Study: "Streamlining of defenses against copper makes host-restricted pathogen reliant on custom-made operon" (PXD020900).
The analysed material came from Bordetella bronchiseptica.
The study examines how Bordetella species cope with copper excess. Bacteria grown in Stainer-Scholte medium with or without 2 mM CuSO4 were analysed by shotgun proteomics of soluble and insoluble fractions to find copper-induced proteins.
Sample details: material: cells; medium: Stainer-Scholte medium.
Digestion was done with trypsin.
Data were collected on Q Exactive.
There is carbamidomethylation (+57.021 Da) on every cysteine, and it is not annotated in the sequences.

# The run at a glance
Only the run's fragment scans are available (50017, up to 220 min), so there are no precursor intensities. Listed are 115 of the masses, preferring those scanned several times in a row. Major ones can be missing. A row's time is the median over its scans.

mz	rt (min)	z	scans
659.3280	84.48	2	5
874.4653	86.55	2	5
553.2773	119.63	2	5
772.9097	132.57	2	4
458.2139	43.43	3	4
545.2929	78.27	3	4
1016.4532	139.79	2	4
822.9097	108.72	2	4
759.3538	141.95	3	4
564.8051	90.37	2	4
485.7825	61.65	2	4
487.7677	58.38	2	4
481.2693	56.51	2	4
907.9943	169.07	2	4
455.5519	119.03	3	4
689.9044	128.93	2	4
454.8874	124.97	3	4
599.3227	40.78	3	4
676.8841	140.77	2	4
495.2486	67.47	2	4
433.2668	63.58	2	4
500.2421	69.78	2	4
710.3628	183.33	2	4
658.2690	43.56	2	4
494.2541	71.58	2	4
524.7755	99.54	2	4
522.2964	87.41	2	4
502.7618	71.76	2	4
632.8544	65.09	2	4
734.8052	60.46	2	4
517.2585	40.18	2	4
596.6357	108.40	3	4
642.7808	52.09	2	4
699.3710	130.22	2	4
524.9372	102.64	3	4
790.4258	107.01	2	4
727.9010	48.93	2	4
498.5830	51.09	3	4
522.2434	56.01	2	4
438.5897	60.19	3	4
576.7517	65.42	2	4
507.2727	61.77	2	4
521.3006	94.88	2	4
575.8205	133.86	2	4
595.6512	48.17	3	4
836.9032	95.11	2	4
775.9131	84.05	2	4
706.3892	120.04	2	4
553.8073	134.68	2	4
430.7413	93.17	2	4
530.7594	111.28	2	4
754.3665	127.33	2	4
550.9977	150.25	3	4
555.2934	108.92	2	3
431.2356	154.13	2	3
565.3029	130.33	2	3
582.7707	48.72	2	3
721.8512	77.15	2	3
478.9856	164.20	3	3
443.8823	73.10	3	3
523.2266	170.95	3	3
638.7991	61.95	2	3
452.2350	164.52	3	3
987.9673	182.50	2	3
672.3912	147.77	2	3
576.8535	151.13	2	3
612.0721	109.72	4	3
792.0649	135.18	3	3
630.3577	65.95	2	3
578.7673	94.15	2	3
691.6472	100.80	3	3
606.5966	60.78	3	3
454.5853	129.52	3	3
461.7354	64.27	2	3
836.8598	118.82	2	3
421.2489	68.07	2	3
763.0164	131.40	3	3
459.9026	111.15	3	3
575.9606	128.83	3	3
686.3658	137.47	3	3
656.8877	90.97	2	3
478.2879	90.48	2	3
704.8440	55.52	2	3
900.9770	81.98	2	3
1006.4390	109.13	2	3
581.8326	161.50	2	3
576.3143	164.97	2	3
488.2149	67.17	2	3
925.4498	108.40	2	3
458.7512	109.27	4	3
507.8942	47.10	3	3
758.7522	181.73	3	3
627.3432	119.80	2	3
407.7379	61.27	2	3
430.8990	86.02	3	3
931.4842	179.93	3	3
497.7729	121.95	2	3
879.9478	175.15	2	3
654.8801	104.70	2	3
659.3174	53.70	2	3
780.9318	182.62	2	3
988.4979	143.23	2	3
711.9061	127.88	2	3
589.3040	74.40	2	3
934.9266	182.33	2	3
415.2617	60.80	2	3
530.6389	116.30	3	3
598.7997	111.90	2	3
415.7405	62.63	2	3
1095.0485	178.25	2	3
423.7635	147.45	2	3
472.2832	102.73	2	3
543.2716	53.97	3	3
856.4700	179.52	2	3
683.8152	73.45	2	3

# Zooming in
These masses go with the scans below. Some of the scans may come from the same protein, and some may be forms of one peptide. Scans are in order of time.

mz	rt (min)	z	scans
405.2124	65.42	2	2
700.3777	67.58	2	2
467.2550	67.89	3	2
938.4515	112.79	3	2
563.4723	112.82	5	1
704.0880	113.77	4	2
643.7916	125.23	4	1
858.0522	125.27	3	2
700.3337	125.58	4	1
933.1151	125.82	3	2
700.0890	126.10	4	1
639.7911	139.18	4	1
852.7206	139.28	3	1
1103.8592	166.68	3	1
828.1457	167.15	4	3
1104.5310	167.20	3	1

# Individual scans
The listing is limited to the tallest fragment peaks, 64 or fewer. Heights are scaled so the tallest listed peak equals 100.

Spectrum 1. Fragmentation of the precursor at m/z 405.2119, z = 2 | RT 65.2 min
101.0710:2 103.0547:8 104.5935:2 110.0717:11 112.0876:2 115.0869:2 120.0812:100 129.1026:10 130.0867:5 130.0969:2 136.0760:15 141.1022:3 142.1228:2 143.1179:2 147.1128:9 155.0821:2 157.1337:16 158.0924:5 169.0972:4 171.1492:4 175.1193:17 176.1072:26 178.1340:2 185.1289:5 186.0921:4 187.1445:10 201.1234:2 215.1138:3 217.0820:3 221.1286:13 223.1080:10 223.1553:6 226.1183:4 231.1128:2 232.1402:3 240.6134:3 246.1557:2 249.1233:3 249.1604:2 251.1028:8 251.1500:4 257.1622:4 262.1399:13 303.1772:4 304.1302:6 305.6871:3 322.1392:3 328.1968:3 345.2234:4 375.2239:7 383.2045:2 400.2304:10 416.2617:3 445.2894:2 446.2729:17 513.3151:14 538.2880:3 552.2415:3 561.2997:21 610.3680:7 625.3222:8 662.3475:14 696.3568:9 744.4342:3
Peak labels:
112.09 imm. R-NH3
120.08 imm. F
158.09 y1-NH3
175.12 y1
215.11 y2-NH3
217.08 internal TD
221.13 a2
231.11 b2-H2O
232.14 y2
249.12 b2
328.20 y3-NH3
345.22 y3
446.27 y4
561.30 y5
662.35 y6
Candidate peptides:
1) FTDTLGR (confident)
Protein: Glutamine synthetase (glnA, A0ABR4RK06)

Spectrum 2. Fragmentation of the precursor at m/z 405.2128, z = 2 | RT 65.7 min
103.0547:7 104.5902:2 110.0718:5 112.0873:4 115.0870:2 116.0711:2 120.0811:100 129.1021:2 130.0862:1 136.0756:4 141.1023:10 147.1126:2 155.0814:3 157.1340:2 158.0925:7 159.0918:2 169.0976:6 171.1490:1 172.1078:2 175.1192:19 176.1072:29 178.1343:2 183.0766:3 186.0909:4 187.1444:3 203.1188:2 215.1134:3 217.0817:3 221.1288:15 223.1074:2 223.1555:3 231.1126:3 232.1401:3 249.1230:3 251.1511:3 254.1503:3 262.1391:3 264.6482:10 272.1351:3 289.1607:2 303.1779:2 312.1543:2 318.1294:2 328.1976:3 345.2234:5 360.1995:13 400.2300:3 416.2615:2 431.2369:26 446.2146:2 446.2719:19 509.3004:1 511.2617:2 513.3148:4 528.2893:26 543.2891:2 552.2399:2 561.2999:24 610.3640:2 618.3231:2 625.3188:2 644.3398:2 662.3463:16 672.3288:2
The same precursor as scan 1. Recurring here: scan 1's b2, y1, y2, y3, y4, y5 and y6.
Peak labels:
112.09 imm. R-NH3
120.08 imm. F
158.09 y1-NH3
175.12 y1
215.11 y2-NH3
217.08 internal TD
221.13 a2
231.11 b2-H2O
232.14 y2
249.12 b2
318.13 internal TDT
328.20 y3-NH3
345.22 y3
446.27 y4
543.29 y5-H2O
561.30 y5
644.34 y6-H2O
662.35 y6
Candidate peptides:
1) FTDTLGR (confident)
Protein: Glutamine synthetase (glnA, A0ABR4RK06)

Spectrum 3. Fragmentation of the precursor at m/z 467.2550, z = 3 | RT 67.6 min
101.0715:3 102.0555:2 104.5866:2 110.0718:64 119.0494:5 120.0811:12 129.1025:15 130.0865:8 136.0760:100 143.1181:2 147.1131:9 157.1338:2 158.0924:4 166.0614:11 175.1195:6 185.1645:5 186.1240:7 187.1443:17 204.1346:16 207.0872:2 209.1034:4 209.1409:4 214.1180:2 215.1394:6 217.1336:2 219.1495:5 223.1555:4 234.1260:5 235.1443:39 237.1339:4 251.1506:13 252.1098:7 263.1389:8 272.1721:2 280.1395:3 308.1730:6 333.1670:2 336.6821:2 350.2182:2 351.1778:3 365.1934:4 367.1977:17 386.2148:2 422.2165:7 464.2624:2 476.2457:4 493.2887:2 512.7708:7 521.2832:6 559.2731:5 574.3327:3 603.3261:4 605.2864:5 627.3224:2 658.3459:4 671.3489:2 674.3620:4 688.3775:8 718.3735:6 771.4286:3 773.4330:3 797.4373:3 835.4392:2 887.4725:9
Peak labels:
110.07 imm. H
129.10 y1-H2O
130.09 y1-NH3
136.08 imm. Y
147.11 y1
186.12 y2-H2O
204.13 y2
209.10 internal AH
209.14 internal HV-CO
214.12 internal NV
223.16 internal IH-CO
235.14 a2
237.13 internal HV
251.15 internal IH
252.11 internal HN
263.14 b2
308.17 internal VAH
350.22 internal VIH
351.18 internal HNV
365.19 internal IHN
367.20 y3
422.22 internal HNVA
464.26 internal VIHN
512.77 y9(2+)
603.33 y5
627.32 b5
674.36 y6
773.43 y7
797.44 b7
887.47 y8
Candidate peptides:
1) YVIHNVAHVYGK (confident)
Protein: Glutamine synthetase (glnA, A0ABR4RK06)

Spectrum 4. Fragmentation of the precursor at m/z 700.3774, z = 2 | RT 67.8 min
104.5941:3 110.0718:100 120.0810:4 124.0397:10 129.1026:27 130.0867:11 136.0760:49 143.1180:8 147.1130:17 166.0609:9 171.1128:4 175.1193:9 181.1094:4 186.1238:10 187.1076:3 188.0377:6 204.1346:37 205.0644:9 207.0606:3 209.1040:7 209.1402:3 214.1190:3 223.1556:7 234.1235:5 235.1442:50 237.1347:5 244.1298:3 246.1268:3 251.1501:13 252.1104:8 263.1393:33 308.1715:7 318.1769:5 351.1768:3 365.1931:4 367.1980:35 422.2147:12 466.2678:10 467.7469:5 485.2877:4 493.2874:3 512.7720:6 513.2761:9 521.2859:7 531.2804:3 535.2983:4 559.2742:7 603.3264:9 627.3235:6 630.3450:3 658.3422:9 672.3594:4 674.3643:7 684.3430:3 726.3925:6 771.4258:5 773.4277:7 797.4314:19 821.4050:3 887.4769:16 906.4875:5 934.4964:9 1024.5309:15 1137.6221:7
The same neutral mass as scan 3, in a different charge state and at about the same time. The peaks in common include that scan's y1, y2, y3, y5, y6, y7, y8 and y9(2+).
Peak labels:
110.07 imm. H
129.10 y1-H2O
130.09 y1-NH3
136.08 imm. Y
143.12 internal VA-CO
147.11 y1
171.11 internal VA
181.11 internal AH-CO
186.12 y2-H2O
187.11 y2-NH3
204.13 y2
209.10 internal AH
209.14 internal HV-CO
214.12 internal NV
223.16 internal IH-CO
235.14 a2
237.13 internal HV
251.15 internal IH
252.11 internal HN
263.14 b2
308.17 internal VAH
351.18 internal HNV
365.19 internal IHN
367.20 y3
422.21 internal HNVA
466.27 y4
467.75 b8(2+)
485.29 a4
512.77 y9(2+)
513.28 b4
603.33 y5
627.32 b5
674.36 y6
726.39 b6
773.43 y7
797.43 b7
887.48 y8
934.50 b8
1024.53 y9
1137.62 y10
Candidate peptides:
1) YVIHNVAHVYGK (confident)
Protein: Glutamine synthetase (glnA, A0ABR4RK06)

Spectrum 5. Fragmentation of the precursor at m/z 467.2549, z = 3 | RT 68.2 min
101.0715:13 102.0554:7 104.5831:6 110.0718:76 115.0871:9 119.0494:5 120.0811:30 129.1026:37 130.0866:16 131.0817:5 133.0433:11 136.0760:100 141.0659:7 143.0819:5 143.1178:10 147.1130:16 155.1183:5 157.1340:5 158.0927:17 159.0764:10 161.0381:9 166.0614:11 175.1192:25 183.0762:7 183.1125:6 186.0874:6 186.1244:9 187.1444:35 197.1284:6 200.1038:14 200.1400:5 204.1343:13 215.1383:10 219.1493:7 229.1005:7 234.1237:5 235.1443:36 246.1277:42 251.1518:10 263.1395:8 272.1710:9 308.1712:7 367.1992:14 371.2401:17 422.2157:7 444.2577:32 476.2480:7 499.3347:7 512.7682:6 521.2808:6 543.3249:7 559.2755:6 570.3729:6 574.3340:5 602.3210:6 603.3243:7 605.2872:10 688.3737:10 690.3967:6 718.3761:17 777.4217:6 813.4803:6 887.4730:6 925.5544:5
The same precursor as scan 3. The peaks in common include that scan's b2, y1, y2, y3, y5, y8 and y9(2+).
Peak labels:
110.07 imm. H
129.10 y1-H2O
130.09 y1-NH3
136.08 imm. Y
147.11 y1
186.12 y2-H2O
204.13 y2
235.14 a2
263.14 b2
308.17 internal VAH
367.20 y3
422.22 internal HNVA
512.77 y9(2+)
603.32 y5
887.47 y8
Candidate peptides:
1) YVIHNVAHVYGK (confident)
Protein: Glutamine synthetase (glnA, A0ABR4RK06)

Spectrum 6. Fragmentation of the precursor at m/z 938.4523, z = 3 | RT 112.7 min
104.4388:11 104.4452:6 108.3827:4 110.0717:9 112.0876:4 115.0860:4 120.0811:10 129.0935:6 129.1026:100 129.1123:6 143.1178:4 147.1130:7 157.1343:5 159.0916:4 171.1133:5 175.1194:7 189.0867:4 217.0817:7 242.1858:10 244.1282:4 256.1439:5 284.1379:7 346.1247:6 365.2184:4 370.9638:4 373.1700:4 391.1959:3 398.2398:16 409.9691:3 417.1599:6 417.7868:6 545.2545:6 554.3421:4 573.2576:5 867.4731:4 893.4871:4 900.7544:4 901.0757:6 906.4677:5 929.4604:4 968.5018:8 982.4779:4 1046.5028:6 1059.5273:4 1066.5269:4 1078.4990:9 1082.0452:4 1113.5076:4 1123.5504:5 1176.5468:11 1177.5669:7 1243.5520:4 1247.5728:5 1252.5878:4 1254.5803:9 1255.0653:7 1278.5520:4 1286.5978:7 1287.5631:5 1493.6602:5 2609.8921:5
Peak labels:
110.07 imm. H
112.09 imm. R-NH3
120.08 imm. F
129.10 y1-H2O
129.11 imm. R
147.11 y1
159.09 imm. W
242.19 b2
346.12 internal SEE
398.24 y4
417.16 internal SEEA
554.34 y5
900.75 y25(3+)
1046.50 y20-CH4SO(2+)
1066.53 y10
1078.50 y20(2+)
1123.55 y11
1252.59 y12
1254.58 y24-CH4SO(2+)
1286.60 y24(2+)
Candidate peptides:
1) IKSEEAPWSSGLEFEGGNM[+15.9949]GHRPGPK (fairly confident)
Protein: Glutamine synthetase (glnA, A0ABR4RK06)

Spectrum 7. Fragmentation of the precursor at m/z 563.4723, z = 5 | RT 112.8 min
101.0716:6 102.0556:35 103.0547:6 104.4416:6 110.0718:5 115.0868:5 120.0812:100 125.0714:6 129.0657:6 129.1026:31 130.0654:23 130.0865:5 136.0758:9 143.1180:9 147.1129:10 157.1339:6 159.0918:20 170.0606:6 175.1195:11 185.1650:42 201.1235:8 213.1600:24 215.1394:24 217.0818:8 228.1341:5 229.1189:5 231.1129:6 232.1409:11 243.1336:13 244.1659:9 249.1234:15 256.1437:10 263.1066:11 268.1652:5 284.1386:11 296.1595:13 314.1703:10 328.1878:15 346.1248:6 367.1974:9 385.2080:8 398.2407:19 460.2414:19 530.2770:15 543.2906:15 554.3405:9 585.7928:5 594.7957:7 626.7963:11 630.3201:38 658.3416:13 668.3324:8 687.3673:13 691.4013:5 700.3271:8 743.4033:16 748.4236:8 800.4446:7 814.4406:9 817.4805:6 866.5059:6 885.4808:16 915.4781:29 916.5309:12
Same neutral mass as scan 6, in a different charge state and at about the same time. Shared peaks include scan 6's y1, y4 and y5.
Peak labels:
102.06 imm. E
110.07 imm. H
120.08 imm. F
129.10 y1-H2O
130.09 y1-NH3
147.11 y1
159.09 imm. W
244.17 y2
346.12 internal SEE
398.24 y4
554.34 y5
594.80 y12-CH4SO(2+)
626.80 y12(2+)
658.34 b6
668.33 y13-CH4SO(2+)
691.40 y6
700.33 y13(2+)
748.42 y7
Candidate peptides:
1) IKSEEAPWSSGLEFEGGNM[+15.9949]GHRPGPK (fairly confident)
Protein: Glutamine synthetase (glnA, A0ABR4RK06)
Probable co-eluting peptide: ELAAISPVDGR (2+), giving y1 175.12, y2 232.14, b2 243.13, b3 314.17, b4 385.21, y5 543.29, y6 630.32, y7 743.40, y8 814.44, y9 885.48

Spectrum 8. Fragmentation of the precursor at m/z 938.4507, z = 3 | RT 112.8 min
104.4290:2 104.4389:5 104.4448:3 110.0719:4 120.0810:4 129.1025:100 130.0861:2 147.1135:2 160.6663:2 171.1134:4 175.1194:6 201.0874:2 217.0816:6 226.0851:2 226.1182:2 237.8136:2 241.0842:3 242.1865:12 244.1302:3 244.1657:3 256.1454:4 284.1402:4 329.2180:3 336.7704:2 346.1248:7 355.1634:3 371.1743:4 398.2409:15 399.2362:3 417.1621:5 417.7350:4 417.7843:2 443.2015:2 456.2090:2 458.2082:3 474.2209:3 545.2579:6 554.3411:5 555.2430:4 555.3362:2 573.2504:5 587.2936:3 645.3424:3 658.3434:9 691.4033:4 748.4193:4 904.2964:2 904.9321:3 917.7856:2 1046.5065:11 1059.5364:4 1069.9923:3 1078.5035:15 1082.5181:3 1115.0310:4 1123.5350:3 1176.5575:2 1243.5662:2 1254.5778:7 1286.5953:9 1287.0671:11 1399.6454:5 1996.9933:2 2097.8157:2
The same precursor as scan 6 and at about the same time. The peaks in common include that scan's b2, y1, y4, y5, y11, y20(2+) and y24(2+).
Peak labels:
110.07 imm. H
120.08 imm. F
129.10 y1-H2O
130.09 y1-NH3
147.11 y1
242.19 b2
244.17 y2
329.22 b3
346.12 internal SEE
371.17 internal PWS
398.24 y4
417.16 internal SEEA
474.22 internal KSEE
554.34 y5
587.29 b5
658.34 b6
691.40 y6
748.42 y7
1046.51 y20-CH4SO(2+)
1069.99 y20-NH3(2+)
1078.50 y20(2+)
1123.54 y11
1254.58 y24-CH4SO(2+)
1286.60 y24(2+)
1399.65 y13
Candidate peptides:
1) IKSEEAPWSSGLEFEGGNM[+15.9949]GHRPGPK (fairly confident)
Protein: Glutamine synthetase (glnA, A0ABR4RK06)

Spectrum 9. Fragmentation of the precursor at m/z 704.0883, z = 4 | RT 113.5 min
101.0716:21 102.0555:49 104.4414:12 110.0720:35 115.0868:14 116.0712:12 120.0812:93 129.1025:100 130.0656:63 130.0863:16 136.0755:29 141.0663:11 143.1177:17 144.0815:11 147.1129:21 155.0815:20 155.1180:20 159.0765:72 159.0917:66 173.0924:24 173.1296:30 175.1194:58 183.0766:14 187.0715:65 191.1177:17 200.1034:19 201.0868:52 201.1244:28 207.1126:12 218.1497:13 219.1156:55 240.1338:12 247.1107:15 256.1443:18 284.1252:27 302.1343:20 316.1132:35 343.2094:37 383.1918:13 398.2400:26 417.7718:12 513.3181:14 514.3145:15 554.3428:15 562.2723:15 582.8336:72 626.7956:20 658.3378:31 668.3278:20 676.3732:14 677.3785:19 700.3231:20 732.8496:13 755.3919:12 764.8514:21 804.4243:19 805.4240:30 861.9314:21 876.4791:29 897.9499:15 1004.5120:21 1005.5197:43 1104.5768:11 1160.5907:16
The same neutral mass as scan 7, at another charge. The peaks in common include that scan's b6, y1, y4, y5, y12(2+) and y13(2+).
Peak labels:
102.06 imm. E
110.07 imm. H
120.08 imm. F
129.10 y1-H2O
130.09 y1-NH3
147.11 y1
159.09 imm. W
398.24 y4
554.34 y5
562.27 y11(2+)
626.80 y12(2+)
658.34 b6
668.33 y13-CH4SO(2+)
700.32 y13(2+)
732.85 y14-CH4SO(2+)
755.39 b7
764.85 y14(2+)
Candidate peptides:
1) IKSEEAPWSSGLEFEGGNM[+15.9949]GHRPGPK (fairly confident)
Protein: Glutamine synthetase (glnA, A0ABR4RK06)

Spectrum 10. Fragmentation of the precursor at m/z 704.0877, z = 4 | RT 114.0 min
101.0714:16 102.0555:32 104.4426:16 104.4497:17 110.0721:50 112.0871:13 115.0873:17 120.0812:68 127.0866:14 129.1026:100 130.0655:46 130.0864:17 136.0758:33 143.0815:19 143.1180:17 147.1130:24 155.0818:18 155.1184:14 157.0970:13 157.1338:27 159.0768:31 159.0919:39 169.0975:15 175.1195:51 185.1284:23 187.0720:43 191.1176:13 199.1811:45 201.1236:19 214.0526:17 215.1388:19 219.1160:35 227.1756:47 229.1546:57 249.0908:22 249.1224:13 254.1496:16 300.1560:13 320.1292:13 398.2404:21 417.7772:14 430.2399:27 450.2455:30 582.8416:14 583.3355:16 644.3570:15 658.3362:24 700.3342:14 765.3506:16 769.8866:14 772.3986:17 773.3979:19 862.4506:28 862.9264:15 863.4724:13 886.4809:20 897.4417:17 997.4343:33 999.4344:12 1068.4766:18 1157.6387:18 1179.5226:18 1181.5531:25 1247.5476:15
Same precursor as scan 9. Shared peaks include that scan's b6, y1, y4 and y13(2+).
Peak labels:
102.06 imm. E
110.07 imm. H
112.09 imm. R-NH3
120.08 imm. F
129.10 y1-H2O
130.09 y1-NH3
147.11 y1
159.09 imm. W
398.24 y4
658.34 b6
700.33 y13(2+)
Candidate peptides:
1) IKSEEAPWSSGLEFEGGNM[+15.9949]GHRPGPK (tentative)
Protein: Glutamine synthetase (glnA, A0ABR4RK06), if the peptide is right

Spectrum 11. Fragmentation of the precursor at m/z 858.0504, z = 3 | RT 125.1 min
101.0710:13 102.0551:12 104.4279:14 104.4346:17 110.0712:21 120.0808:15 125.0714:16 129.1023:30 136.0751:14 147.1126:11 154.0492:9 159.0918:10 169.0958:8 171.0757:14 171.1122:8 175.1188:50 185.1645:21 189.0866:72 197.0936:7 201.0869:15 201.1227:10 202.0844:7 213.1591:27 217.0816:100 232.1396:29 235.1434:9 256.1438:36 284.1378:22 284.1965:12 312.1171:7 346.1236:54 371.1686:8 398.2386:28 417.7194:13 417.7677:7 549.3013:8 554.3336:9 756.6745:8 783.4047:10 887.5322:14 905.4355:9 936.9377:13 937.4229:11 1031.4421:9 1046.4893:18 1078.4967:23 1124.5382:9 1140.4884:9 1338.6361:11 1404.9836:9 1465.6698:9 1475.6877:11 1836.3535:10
Relative to scan 9, the neutral mass is about 241.19 Da lighter. The peaks in common include that scan's y1, y4 and y5.
Peak labels:
102.06 imm. E
110.07 imm. H
120.08 imm. F
129.10 y1-H2O
147.11 y1
159.09 imm. W
189.09 a2
217.08 b2
346.12 b3
371.17 internal PWS
398.24 y4
554.33 y5
936.94 y18(2+)
1078.50 y20(2+)
Candidate peptides:
1) SEEAPWSSGLEFEGGNM[+15.9949]GHRPGPK (fairly confident)
Protein: Glutamine synthetase (glnA, A0ABR4RK06)

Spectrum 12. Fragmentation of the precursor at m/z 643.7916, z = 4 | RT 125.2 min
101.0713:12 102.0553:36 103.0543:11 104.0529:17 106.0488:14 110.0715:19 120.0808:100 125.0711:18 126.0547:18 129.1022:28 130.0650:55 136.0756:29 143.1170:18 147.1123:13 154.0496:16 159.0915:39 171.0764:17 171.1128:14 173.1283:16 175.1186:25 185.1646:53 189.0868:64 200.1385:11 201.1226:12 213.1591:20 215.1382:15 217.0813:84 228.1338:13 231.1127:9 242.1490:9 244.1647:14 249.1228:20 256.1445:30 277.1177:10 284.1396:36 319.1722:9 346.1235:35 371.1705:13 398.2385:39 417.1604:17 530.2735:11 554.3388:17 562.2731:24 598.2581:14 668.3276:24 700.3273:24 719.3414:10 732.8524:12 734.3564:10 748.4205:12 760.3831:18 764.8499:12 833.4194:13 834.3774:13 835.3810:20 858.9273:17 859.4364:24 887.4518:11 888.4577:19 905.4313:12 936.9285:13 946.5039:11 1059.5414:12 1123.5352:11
Same neutral mass as scan 11, at another charge and at about the same time. Recurring here: that scan's b2, b3, y1, y4, y5 and y18(2+).
Peak labels:
102.06 imm. E
104.05 imm. M
110.07 imm. H
120.08 imm. F
129.10 y1-H2O
143.12 internal GL-CO
147.11 y1
159.09 imm. W
171.11 internal GL
189.09 a2
217.08 b2
244.16 y2
249.12 internal EF-CO
256.14 internal PW-CO
277.12 internal EF
284.14 internal PW
346.12 b3
371.17 internal PWS
398.24 y4
417.16 b4
530.27 y11-CH4SO(2+)
554.34 y5
562.27 y11(2+)
668.33 y13-CH4SO(2+)
700.33 y13(2+)
719.34 y20(3+)
732.85 y14-CH4SO(2+)
748.42 y7
764.85 y14(2+)
936.93 y18(2+)
1059.54 y11-CH4SO
1123.54 y11
Candidate peptides:
1) SEEAPWSSGLEFEGGNM[+15.9949]GHRPGPK (confident)
Protein: Glutamine synthetase (glnA, A0ABR4RK06)

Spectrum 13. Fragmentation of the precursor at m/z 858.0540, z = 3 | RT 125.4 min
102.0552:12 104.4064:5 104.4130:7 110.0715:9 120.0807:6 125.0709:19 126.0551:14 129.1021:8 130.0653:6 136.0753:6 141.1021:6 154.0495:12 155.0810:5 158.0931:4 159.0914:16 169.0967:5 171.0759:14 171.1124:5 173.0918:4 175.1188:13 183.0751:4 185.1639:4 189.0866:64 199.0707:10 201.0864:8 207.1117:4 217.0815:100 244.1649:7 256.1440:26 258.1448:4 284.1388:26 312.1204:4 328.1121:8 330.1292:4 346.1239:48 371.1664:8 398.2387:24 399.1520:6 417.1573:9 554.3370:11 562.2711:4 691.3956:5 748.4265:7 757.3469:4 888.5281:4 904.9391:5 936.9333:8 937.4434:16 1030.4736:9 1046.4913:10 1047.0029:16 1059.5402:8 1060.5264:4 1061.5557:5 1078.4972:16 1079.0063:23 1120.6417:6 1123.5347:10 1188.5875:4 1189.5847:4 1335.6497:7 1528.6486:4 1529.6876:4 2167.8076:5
The same neutral mass as scan 12, in a different charge state and at about the same time. Shared peaks include scan 12's b4, y2, y4, y5, y7, y11, y11(2+) and y18(2+).
Peak labels:
102.06 imm. E
110.07 imm. H
120.08 imm. F
129.10 y1-H2O
141.10 internal AP-CO
155.08 internal PG
159.09 imm. W
169.10 internal AP
171.11 internal GL
173.09 internal EA-CO
183.08 internal EA-H2O
189.09 a2
199.07 b2-H2O
201.09 internal EA
217.08 b2
244.16 y2
256.14 internal PW-CO
258.14 internal SGL
284.14 internal PW
312.12 internal EEA-H2O
328.11 b3-H2O
330.13 internal EEA
346.12 b3
398.24 y4
399.15 b4-H2O
417.16 b4
554.34 y5
562.27 y11(2+)
691.40 y6
748.43 y7
904.94 y18-CH4SO(2+)
936.93 y18(2+)
937.44 y18(2+) M+1
1059.54 y11-CH4SO
1078.50 y20(2+)
1079.01 y20(2+) M+1
1123.53 y11
1188.59 y12-CH4SO
1189.58 y12-CH4SO M+1
1335.65 y13-CH4SO
Candidate peptides:
1) SEEAPWSSGLEFEGGNM[+15.9949]GHRPGPK (fairly confident)
Protein: Glutamine synthetase (glnA, A0ABR4RK06)

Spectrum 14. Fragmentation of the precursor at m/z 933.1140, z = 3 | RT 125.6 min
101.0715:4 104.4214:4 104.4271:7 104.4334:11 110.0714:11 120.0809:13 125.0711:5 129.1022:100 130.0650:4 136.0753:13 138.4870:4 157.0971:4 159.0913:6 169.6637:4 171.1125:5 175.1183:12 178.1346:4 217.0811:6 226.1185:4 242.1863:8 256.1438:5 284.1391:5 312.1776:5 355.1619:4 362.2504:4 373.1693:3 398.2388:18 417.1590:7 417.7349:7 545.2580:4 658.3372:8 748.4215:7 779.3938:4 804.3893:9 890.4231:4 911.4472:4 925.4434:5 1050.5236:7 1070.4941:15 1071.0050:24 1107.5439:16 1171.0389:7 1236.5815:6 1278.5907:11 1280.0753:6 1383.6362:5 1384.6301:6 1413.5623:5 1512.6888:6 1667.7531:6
Against scan 7, this peptide measures about 16.00 Da lighter. Recurring here: that scan's b6, y4 and y7.
Peak labels:
110.07 imm. H
120.08 imm. F
129.10 y1-H2O
159.09 imm. W
242.19 b2
398.24 y4
417.16 internal SEEA
658.34 b6
748.42 y7
804.39 y15-H2O(2+)
1050.52 y10
1070.49 y20(2+)
1071.01 y20(2+) M+1
1107.54 y11
1236.58 y12
1278.59 y24(2+)
1383.64 y13
1384.63 y13 M+1
1512.69 y14
Candidate peptides:
1) IKSEEAPWSSGLEFEGGNMGHRPGPK (fairly confident)
Protein: Glutamine synthetase (glnA, A0ABR4RK06)

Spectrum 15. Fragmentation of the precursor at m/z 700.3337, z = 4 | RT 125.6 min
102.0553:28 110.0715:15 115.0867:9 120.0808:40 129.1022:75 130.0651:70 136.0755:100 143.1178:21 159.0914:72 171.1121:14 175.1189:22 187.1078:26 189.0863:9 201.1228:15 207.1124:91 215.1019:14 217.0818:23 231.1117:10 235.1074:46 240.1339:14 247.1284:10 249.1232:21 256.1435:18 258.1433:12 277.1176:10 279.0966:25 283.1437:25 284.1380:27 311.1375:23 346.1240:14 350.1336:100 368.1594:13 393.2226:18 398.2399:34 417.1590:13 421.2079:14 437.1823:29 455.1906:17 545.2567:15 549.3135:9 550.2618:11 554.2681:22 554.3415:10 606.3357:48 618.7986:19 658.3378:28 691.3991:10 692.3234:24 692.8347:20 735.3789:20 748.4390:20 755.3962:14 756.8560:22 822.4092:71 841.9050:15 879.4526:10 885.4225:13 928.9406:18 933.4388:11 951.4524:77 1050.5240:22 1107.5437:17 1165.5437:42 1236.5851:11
Peak labels:
102.06 imm. E
110.07 imm. H
120.08 imm. F
129.10 y1-H2O
159.09 imm. W
240.13 internal SGL-H2O
258.14 internal SGL
346.12 internal SEE
398.24 y4
417.16 internal SEEA
554.27 y11(2+)
554.34 y5
618.80 y12(2+)
658.34 b6
691.40 y6
692.32 y13(2+)
755.40 b7
756.86 y14(2+)
841.91 y16(2+)
879.45 y8
885.42 y17(2+)
928.94 y18(2+)
1050.52 y10
1107.54 y11
1236.59 y12
Candidate peptides:
1) IKSEEAPWSSGLEFEGGNMGHRPGPK selected as M+1 (fairly confident)
Protein: Glutamine synthetase (glnA, A0ABR4RK06)

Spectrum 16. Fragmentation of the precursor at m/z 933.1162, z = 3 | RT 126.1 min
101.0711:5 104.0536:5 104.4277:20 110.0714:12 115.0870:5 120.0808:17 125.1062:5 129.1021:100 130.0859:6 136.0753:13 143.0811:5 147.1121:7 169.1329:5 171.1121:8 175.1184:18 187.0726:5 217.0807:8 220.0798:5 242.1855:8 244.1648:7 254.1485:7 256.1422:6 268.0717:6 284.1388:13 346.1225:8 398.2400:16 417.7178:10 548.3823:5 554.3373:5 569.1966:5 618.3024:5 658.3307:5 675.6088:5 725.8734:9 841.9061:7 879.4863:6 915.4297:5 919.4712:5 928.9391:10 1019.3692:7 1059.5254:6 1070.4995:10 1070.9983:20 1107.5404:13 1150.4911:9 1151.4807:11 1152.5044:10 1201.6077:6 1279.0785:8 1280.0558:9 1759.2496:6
Same precursor as scan 14. The peaks in common include scan 14's b2, b6, y4, y11 and y20(2+).
Peak labels:
104.05 imm. M
110.07 imm. H
120.08 imm. F
129.10 y1-H2O
130.09 y1-NH3
147.11 y1
242.19 b2
244.16 y2
346.12 internal SEE
398.24 y4
554.34 y5
658.33 b6
841.91 y16(2+)
928.94 y18(2+)
1070.50 y20(2+)
1071.00 y20(2+) M+1
1107.54 y11
Candidate peptides:
1) IKSEEAPWSSGLEFEGGNMGHRPGPK (fairly confident)
Protein: Glutamine synthetase (glnA, A0ABR4RK06)

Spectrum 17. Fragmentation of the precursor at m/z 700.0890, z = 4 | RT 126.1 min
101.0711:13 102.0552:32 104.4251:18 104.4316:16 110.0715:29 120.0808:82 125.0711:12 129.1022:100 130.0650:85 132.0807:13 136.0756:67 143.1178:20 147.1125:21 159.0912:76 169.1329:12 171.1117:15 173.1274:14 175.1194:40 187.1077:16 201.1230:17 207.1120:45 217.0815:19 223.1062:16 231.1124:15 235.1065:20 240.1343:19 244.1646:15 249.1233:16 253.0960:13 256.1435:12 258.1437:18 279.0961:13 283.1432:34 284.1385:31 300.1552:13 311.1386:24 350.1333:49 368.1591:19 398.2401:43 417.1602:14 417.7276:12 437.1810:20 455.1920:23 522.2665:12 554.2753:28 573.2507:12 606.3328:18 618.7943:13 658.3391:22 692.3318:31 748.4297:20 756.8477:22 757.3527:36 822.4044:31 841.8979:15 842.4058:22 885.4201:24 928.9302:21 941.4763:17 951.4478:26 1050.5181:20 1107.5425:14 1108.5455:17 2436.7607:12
Same neutral mass as scan 16, at another charge and at about the same time. Recurring here: that scan's b6, y1, y2, y4, y11, y16(2+) and y18(2+).
Peak labels:
102.06 imm. E
110.07 imm. H
120.08 imm. F
129.10 y1-H2O
147.11 y1
159.09 imm. W
240.13 internal SGL-H2O
244.16 y2
258.14 internal SGL
300.16 internal GLE
398.24 y4
417.16 internal SEEA
554.28 y11(2+)
618.79 y12(2+)
658.34 b6
692.33 y13(2+)
748.43 y7
756.85 y14(2+)
757.35 y14(2+) M+1
841.90 y16(2+)
842.41 y16(2+) M+1
885.42 y17(2+)
928.93 y18(2+)
941.48 b8
951.45 b18-NH3(2+)
1050.52 y10
1107.54 y11
1108.55 y11 M+1
Candidate peptides:
1) IKSEEAPWSSGLEFEGGNMGHRPGPK (confident)
Protein: Glutamine synthetase (glnA, A0ABR4RK06)

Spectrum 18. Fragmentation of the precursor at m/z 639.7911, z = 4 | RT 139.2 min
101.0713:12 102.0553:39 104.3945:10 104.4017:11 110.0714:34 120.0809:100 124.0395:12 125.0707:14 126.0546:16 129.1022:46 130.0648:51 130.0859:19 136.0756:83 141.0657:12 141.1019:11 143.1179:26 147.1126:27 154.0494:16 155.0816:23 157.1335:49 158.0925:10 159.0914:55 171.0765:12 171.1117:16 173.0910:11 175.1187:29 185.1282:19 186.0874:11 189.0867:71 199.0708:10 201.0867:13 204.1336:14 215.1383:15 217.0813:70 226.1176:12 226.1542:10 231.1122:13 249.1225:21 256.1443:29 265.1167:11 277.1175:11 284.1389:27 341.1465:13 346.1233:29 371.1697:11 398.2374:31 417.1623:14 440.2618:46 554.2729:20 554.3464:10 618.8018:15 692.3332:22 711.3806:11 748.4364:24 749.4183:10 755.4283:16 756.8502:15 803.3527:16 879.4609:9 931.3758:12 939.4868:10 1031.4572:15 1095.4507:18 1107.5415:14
Against scan 11, this peptide measures about 15.99 Da lighter. Recurring here: scan 11's b2, b3, y1, y4 and y5.
Peak labels:
102.06 imm. E
110.07 imm. H
120.08 imm. F
129.10 y1-H2O
130.09 y1-NH3
147.11 y1
159.09 imm. W
189.09 a2
199.07 b2-H2O
217.08 b2
346.12 b3
371.17 internal PWS
398.24 y4
417.16 b4
554.27 y11(2+)
554.35 y5
618.80 y12(2+)
692.33 y13(2+)
756.85 y14(2+)
879.46 y8
931.38 b9
1107.54 y11
Candidate peptides:
1) SEEAPWSSGLEFEGGNMGHRPGPK (fairly confident)
Protein: Glutamine synthetase (glnA, A0ABR4RK06)
Probable co-eluting peptide: KPLETVSPQDLGVDPAPR (3+), giving y1 175.12, b2 226.15, y4 440.26, y7 711.38, b7 755.43, y9 939.49

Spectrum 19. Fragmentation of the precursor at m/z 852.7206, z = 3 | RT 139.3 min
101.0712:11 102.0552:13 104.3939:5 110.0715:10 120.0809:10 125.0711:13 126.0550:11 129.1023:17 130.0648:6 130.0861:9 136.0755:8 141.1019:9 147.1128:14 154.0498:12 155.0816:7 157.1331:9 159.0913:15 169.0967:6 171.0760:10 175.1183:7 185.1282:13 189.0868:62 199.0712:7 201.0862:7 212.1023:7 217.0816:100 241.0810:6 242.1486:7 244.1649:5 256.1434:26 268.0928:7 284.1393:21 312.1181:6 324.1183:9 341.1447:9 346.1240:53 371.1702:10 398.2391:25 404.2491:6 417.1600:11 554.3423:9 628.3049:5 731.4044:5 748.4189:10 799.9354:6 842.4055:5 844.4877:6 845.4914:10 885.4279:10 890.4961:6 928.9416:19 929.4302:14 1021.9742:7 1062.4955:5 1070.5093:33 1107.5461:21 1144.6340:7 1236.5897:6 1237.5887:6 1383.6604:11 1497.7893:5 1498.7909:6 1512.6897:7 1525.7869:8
The same neutral mass as scan 18, in a different charge state and at about the same time. Shared peaks include that scan's b2, b3, b4, y1, y4, y5 and y11.
Peak labels:
102.06 imm. E
110.07 imm. H
120.08 imm. F
129.10 y1-H2O
130.09 y1-NH3
141.10 internal AP-CO
147.11 y1
155.08 internal PG
159.09 imm. W
169.10 internal AP
189.09 a2
199.07 b2-H2O
201.09 internal EA
217.08 b2
244.16 y2
256.14 internal PW-CO
284.14 internal PW
346.12 b3
371.17 internal PWS
398.24 y4
417.16 b4
554.34 y5
628.30 internal PWSSGL
731.40 y7-NH3
748.42 y7
885.43 y17(2+)
928.94 y18(2+)
1021.97 y19(2+)
1070.51 y20(2+)
1107.55 y11
1236.59 y12
1237.59 y12 M+1
1383.66 y13
1512.69 y14
Candidate peptides:
1) SEEAPWSSGLEFEGGNMGHRPGPK (confident)
Protein: Glutamine synthetase (glnA, A0ABR4RK06)

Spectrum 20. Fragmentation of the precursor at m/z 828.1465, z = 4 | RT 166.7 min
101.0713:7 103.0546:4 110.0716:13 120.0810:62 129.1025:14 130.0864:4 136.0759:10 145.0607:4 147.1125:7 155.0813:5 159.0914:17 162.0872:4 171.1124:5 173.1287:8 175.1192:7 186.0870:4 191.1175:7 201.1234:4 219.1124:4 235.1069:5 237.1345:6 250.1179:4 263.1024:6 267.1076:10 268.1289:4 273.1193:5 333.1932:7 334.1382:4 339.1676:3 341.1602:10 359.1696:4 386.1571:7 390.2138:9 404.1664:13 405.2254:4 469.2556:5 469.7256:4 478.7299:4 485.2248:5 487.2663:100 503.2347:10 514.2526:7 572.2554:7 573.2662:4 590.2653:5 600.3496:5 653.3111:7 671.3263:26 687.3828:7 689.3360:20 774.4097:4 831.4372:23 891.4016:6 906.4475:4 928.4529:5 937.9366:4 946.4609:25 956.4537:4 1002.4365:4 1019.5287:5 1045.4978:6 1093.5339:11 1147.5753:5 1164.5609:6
Peak labels:
101.07 imm. Q
110.07 imm. H
120.08 imm. F
129.10 y1-H2O
130.09 y1-NH3
145.06 internal SG
147.11 y1
155.08 internal PG
159.09 imm. W
171.11 internal AV
173.13 internal SI-CO
186.09 internal GQ
191.12 internal AF-CO
201.12 internal SI
219.11 internal AF
235.11 internal FD-CO
237.13 internal HV
263.10 internal FD
267.11 b2
273.12 internal SGQ
333.19 y2
334.14 internal AFD
341.16 internal PGW
386.16 b3-H2O
390.21 y3
404.17 b3
469.26 y4-H2O
478.73 b9-H2O(2+)
485.22 b4-H2O
487.27 y4
503.23 b4
514.25 b10-H2O(2+)
572.26 b5-H2O
590.27 b5
600.35 y5
671.33 b6-H2O
687.38 y6
689.34 b6
774.41 y7
831.44 y8
928.45 y9-H2O
946.46 y9
956.45 b9-H2O
1045.50 b10
1093.53 y10
1164.56 y11
Candidate peptides:
1) EHHVSVPTSAVDEDKLESGQAFDGSSIPGWK (confident)
Protein: Glutamine synthetase (glnA, A0ABR4RK06)

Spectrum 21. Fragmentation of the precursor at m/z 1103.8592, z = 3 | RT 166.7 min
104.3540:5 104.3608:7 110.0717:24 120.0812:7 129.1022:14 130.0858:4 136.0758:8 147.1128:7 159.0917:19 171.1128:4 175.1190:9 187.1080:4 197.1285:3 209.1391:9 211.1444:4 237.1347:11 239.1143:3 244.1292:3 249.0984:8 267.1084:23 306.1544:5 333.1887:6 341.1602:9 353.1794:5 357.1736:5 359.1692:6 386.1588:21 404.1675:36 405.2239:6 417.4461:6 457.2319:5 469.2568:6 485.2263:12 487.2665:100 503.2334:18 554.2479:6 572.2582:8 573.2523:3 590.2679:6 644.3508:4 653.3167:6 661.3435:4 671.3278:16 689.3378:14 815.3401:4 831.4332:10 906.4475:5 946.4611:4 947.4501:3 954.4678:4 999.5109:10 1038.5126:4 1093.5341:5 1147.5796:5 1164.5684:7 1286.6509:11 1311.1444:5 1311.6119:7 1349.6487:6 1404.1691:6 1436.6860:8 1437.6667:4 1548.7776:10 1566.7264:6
The same neutral mass as scan 20, at another charge and at about the same time. Recurring here: that scan's b6, y1, y2, y4, y8, y9, y10 and y11.
Peak labels:
110.07 imm. H
120.08 imm. F
129.10 y1-H2O
130.09 y1-NH3
147.11 y1
159.09 imm. W
171.11 internal AV
187.11 internal VS
197.13 internal VP
209.14 internal HV-CO
211.14 internal IP
237.13 internal HV
239.11 a2
244.13 internal DK
249.10 b2-H2O
267.11 b2
333.19 y2
341.16 internal PGW
386.16 b3-H2O
404.17 b3
469.26 y4-H2O
485.23 b4-H2O
487.27 y4
503.23 b4
572.26 b5-H2O
590.27 b5
661.34 a6
671.33 b6-H2O
689.34 b6
831.43 y8
946.46 y9
1093.53 y10
1164.57 y11
1349.65 y13
1404.17 y27(2+)
1436.69 y14
Candidate peptides:
1) EHHVSVPTSAVDEDKLESGQAFDGSSIPGWK (fairly confident)
Protein: Glutamine synthetase (glnA, A0ABR4RK06)

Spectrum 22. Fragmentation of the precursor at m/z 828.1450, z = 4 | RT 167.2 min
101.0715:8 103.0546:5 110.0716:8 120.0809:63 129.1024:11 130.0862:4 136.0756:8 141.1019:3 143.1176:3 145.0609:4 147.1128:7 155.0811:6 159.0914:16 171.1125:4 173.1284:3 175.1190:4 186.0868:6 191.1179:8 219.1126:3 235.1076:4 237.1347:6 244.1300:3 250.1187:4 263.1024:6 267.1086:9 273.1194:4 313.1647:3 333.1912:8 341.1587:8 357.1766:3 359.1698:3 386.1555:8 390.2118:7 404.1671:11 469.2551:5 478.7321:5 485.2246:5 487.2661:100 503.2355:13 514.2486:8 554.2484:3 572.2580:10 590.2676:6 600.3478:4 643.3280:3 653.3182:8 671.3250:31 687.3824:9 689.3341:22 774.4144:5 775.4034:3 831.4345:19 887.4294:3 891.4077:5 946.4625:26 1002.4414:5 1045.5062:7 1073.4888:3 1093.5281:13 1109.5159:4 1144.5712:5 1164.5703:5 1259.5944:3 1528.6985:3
Same neutral mass as scan 21, at another charge and at about the same time. Recurring here: that scan's b6, y1, y2, y4, y8, y9, y10 and y11.
Peak labels:
101.07 imm. Q
110.07 imm. H
120.08 imm. F
129.10 y1-H2O
130.09 y1-NH3
143.12 internal AV-CO
145.06 internal SG
147.11 y1
155.08 internal PG
159.09 imm. W
171.11 internal AV
186.09 internal GQ
191.12 internal AF-CO
219.11 internal AF
235.11 internal FD-CO
237.13 internal HV
244.13 internal DK
263.10 internal FD
267.11 b2
273.12 internal SGQ
333.19 y2
341.16 internal PGW
357.18 internal PTSA
386.16 b3-H2O
390.21 y3
404.17 b3
469.26 y4-H2O
478.73 b9-H2O(2+)
485.22 b4-H2O
487.27 y4
503.24 b4
514.25 b10-H2O(2+)
572.26 b5-H2O
590.27 b5
600.35 y5
671.33 b6-H2O
687.38 y6
689.33 b6
774.41 y7
831.43 y8
887.43 b8
946.46 y9
1045.51 b10
1093.53 y10
1144.57 b11
1164.57 y11
1259.59 b12
Candidate peptides:
1) EHHVSVPTSAVDEDKLESGQAFDGSSIPGWK (confident)
Protein: Glutamine synthetase (glnA, A0ABR4RK06)

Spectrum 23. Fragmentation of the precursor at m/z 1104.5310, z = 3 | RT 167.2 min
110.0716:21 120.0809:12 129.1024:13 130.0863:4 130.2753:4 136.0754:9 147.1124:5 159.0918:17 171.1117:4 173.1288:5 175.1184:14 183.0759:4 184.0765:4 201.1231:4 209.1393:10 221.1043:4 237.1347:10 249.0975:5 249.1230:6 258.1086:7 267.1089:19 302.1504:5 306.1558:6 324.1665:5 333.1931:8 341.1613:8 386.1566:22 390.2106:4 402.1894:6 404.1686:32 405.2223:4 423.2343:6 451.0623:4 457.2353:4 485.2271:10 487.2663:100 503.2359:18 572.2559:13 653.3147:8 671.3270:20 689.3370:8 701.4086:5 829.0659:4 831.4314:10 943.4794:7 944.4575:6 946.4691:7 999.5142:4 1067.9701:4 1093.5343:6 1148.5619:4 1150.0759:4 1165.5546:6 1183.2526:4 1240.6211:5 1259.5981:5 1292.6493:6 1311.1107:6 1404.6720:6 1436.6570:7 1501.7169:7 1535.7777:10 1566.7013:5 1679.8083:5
Peak labels:
110.07 imm. H
120.08 imm. F
129.10 y1-H2O
130.09 y1-NH3
147.11 y1
159.09 imm. W
171.11 internal AV
173.13 internal SI-CO
201.12 internal SI
209.14 internal HV-CO
237.13 internal HV
249.10 b2-H2O
267.11 b2
306.16 internal HVS-H2O
324.17 internal HVS
333.19 y2
341.16 internal PGW
386.16 b3-H2O
390.21 y3
404.17 b3
423.23 internal HVSV
485.23 b4-H2O
487.27 y4
503.24 b4
572.26 b5-H2O
671.33 b6-H2O
689.34 b6
831.43 y8
946.47 y9
1093.53 y10
1259.60 b12
1292.65 y12
1311.11 y25(2+)
1436.66 y14
Candidate peptides:
1) EHHVSVPTSAVDEDKLESGQAFDGSSIPGWK selected as M+2 (fairly confident)
Protein: Glutamine synthetase (glnA, A0ABR4RK06)

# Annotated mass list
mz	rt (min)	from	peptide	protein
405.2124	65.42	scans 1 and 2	FTDTLGR	glnA
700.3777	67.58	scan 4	YVIHNVAHVYGK	glnA
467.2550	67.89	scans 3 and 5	YVIHNVAHVYGK	glnA
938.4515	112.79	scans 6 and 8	IKSEEAPWSSGLEFEGGNM[+15.9949]GHRPGPK	glnA
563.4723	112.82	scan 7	IKSEEAPWSSGLEFEGGNM[+15.9949]GHRPGPK	glnA
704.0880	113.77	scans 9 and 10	IKSEEAPWSSGLEFEGGNM[+15.9949]GHRPGPK	glnA
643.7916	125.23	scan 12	SEEAPWSSGLEFEGGNM[+15.9949]GHRPGPK	glnA
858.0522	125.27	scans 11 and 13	SEEAPWSSGLEFEGGNM[+15.9949]GHRPGPK	glnA
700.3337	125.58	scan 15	IKSEEAPWSSGLEFEGGNMGHRPGPK selected as M+1	glnA
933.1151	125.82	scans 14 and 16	IKSEEAPWSSGLEFEGGNMGHRPGPK	glnA
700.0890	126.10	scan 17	IKSEEAPWSSGLEFEGGNMGHRPGPK	glnA
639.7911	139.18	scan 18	SEEAPWSSGLEFEGGNMGHRPGPK	glnA
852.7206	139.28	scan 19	SEEAPWSSGLEFEGGNMGHRPGPK	glnA
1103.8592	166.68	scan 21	EHHVSVPTSAVDEDKLESGQAFDGSSIPGWK	glnA
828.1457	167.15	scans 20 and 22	EHHVSVPTSAVDEDKLESGQAFDGSSIPGWK	glnA
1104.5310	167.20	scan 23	EHHVSVPTSAVDEDKLESGQAFDGSSIPGWK selected as M+2	glnA

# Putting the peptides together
- Scans 1, 2, 3, 4, 5, 6, 7, 8, 9, 11, 12, 13, 14, 15, 16, 17, 18, 19, 20, 21, 22 and 23: 5 peptides of Glutamine synthetase (glnA, A0ABR4RK06). These scans cover residues 23-60, 153-178 and 242-253 of its 470 residues. Scan 10 may belong here too.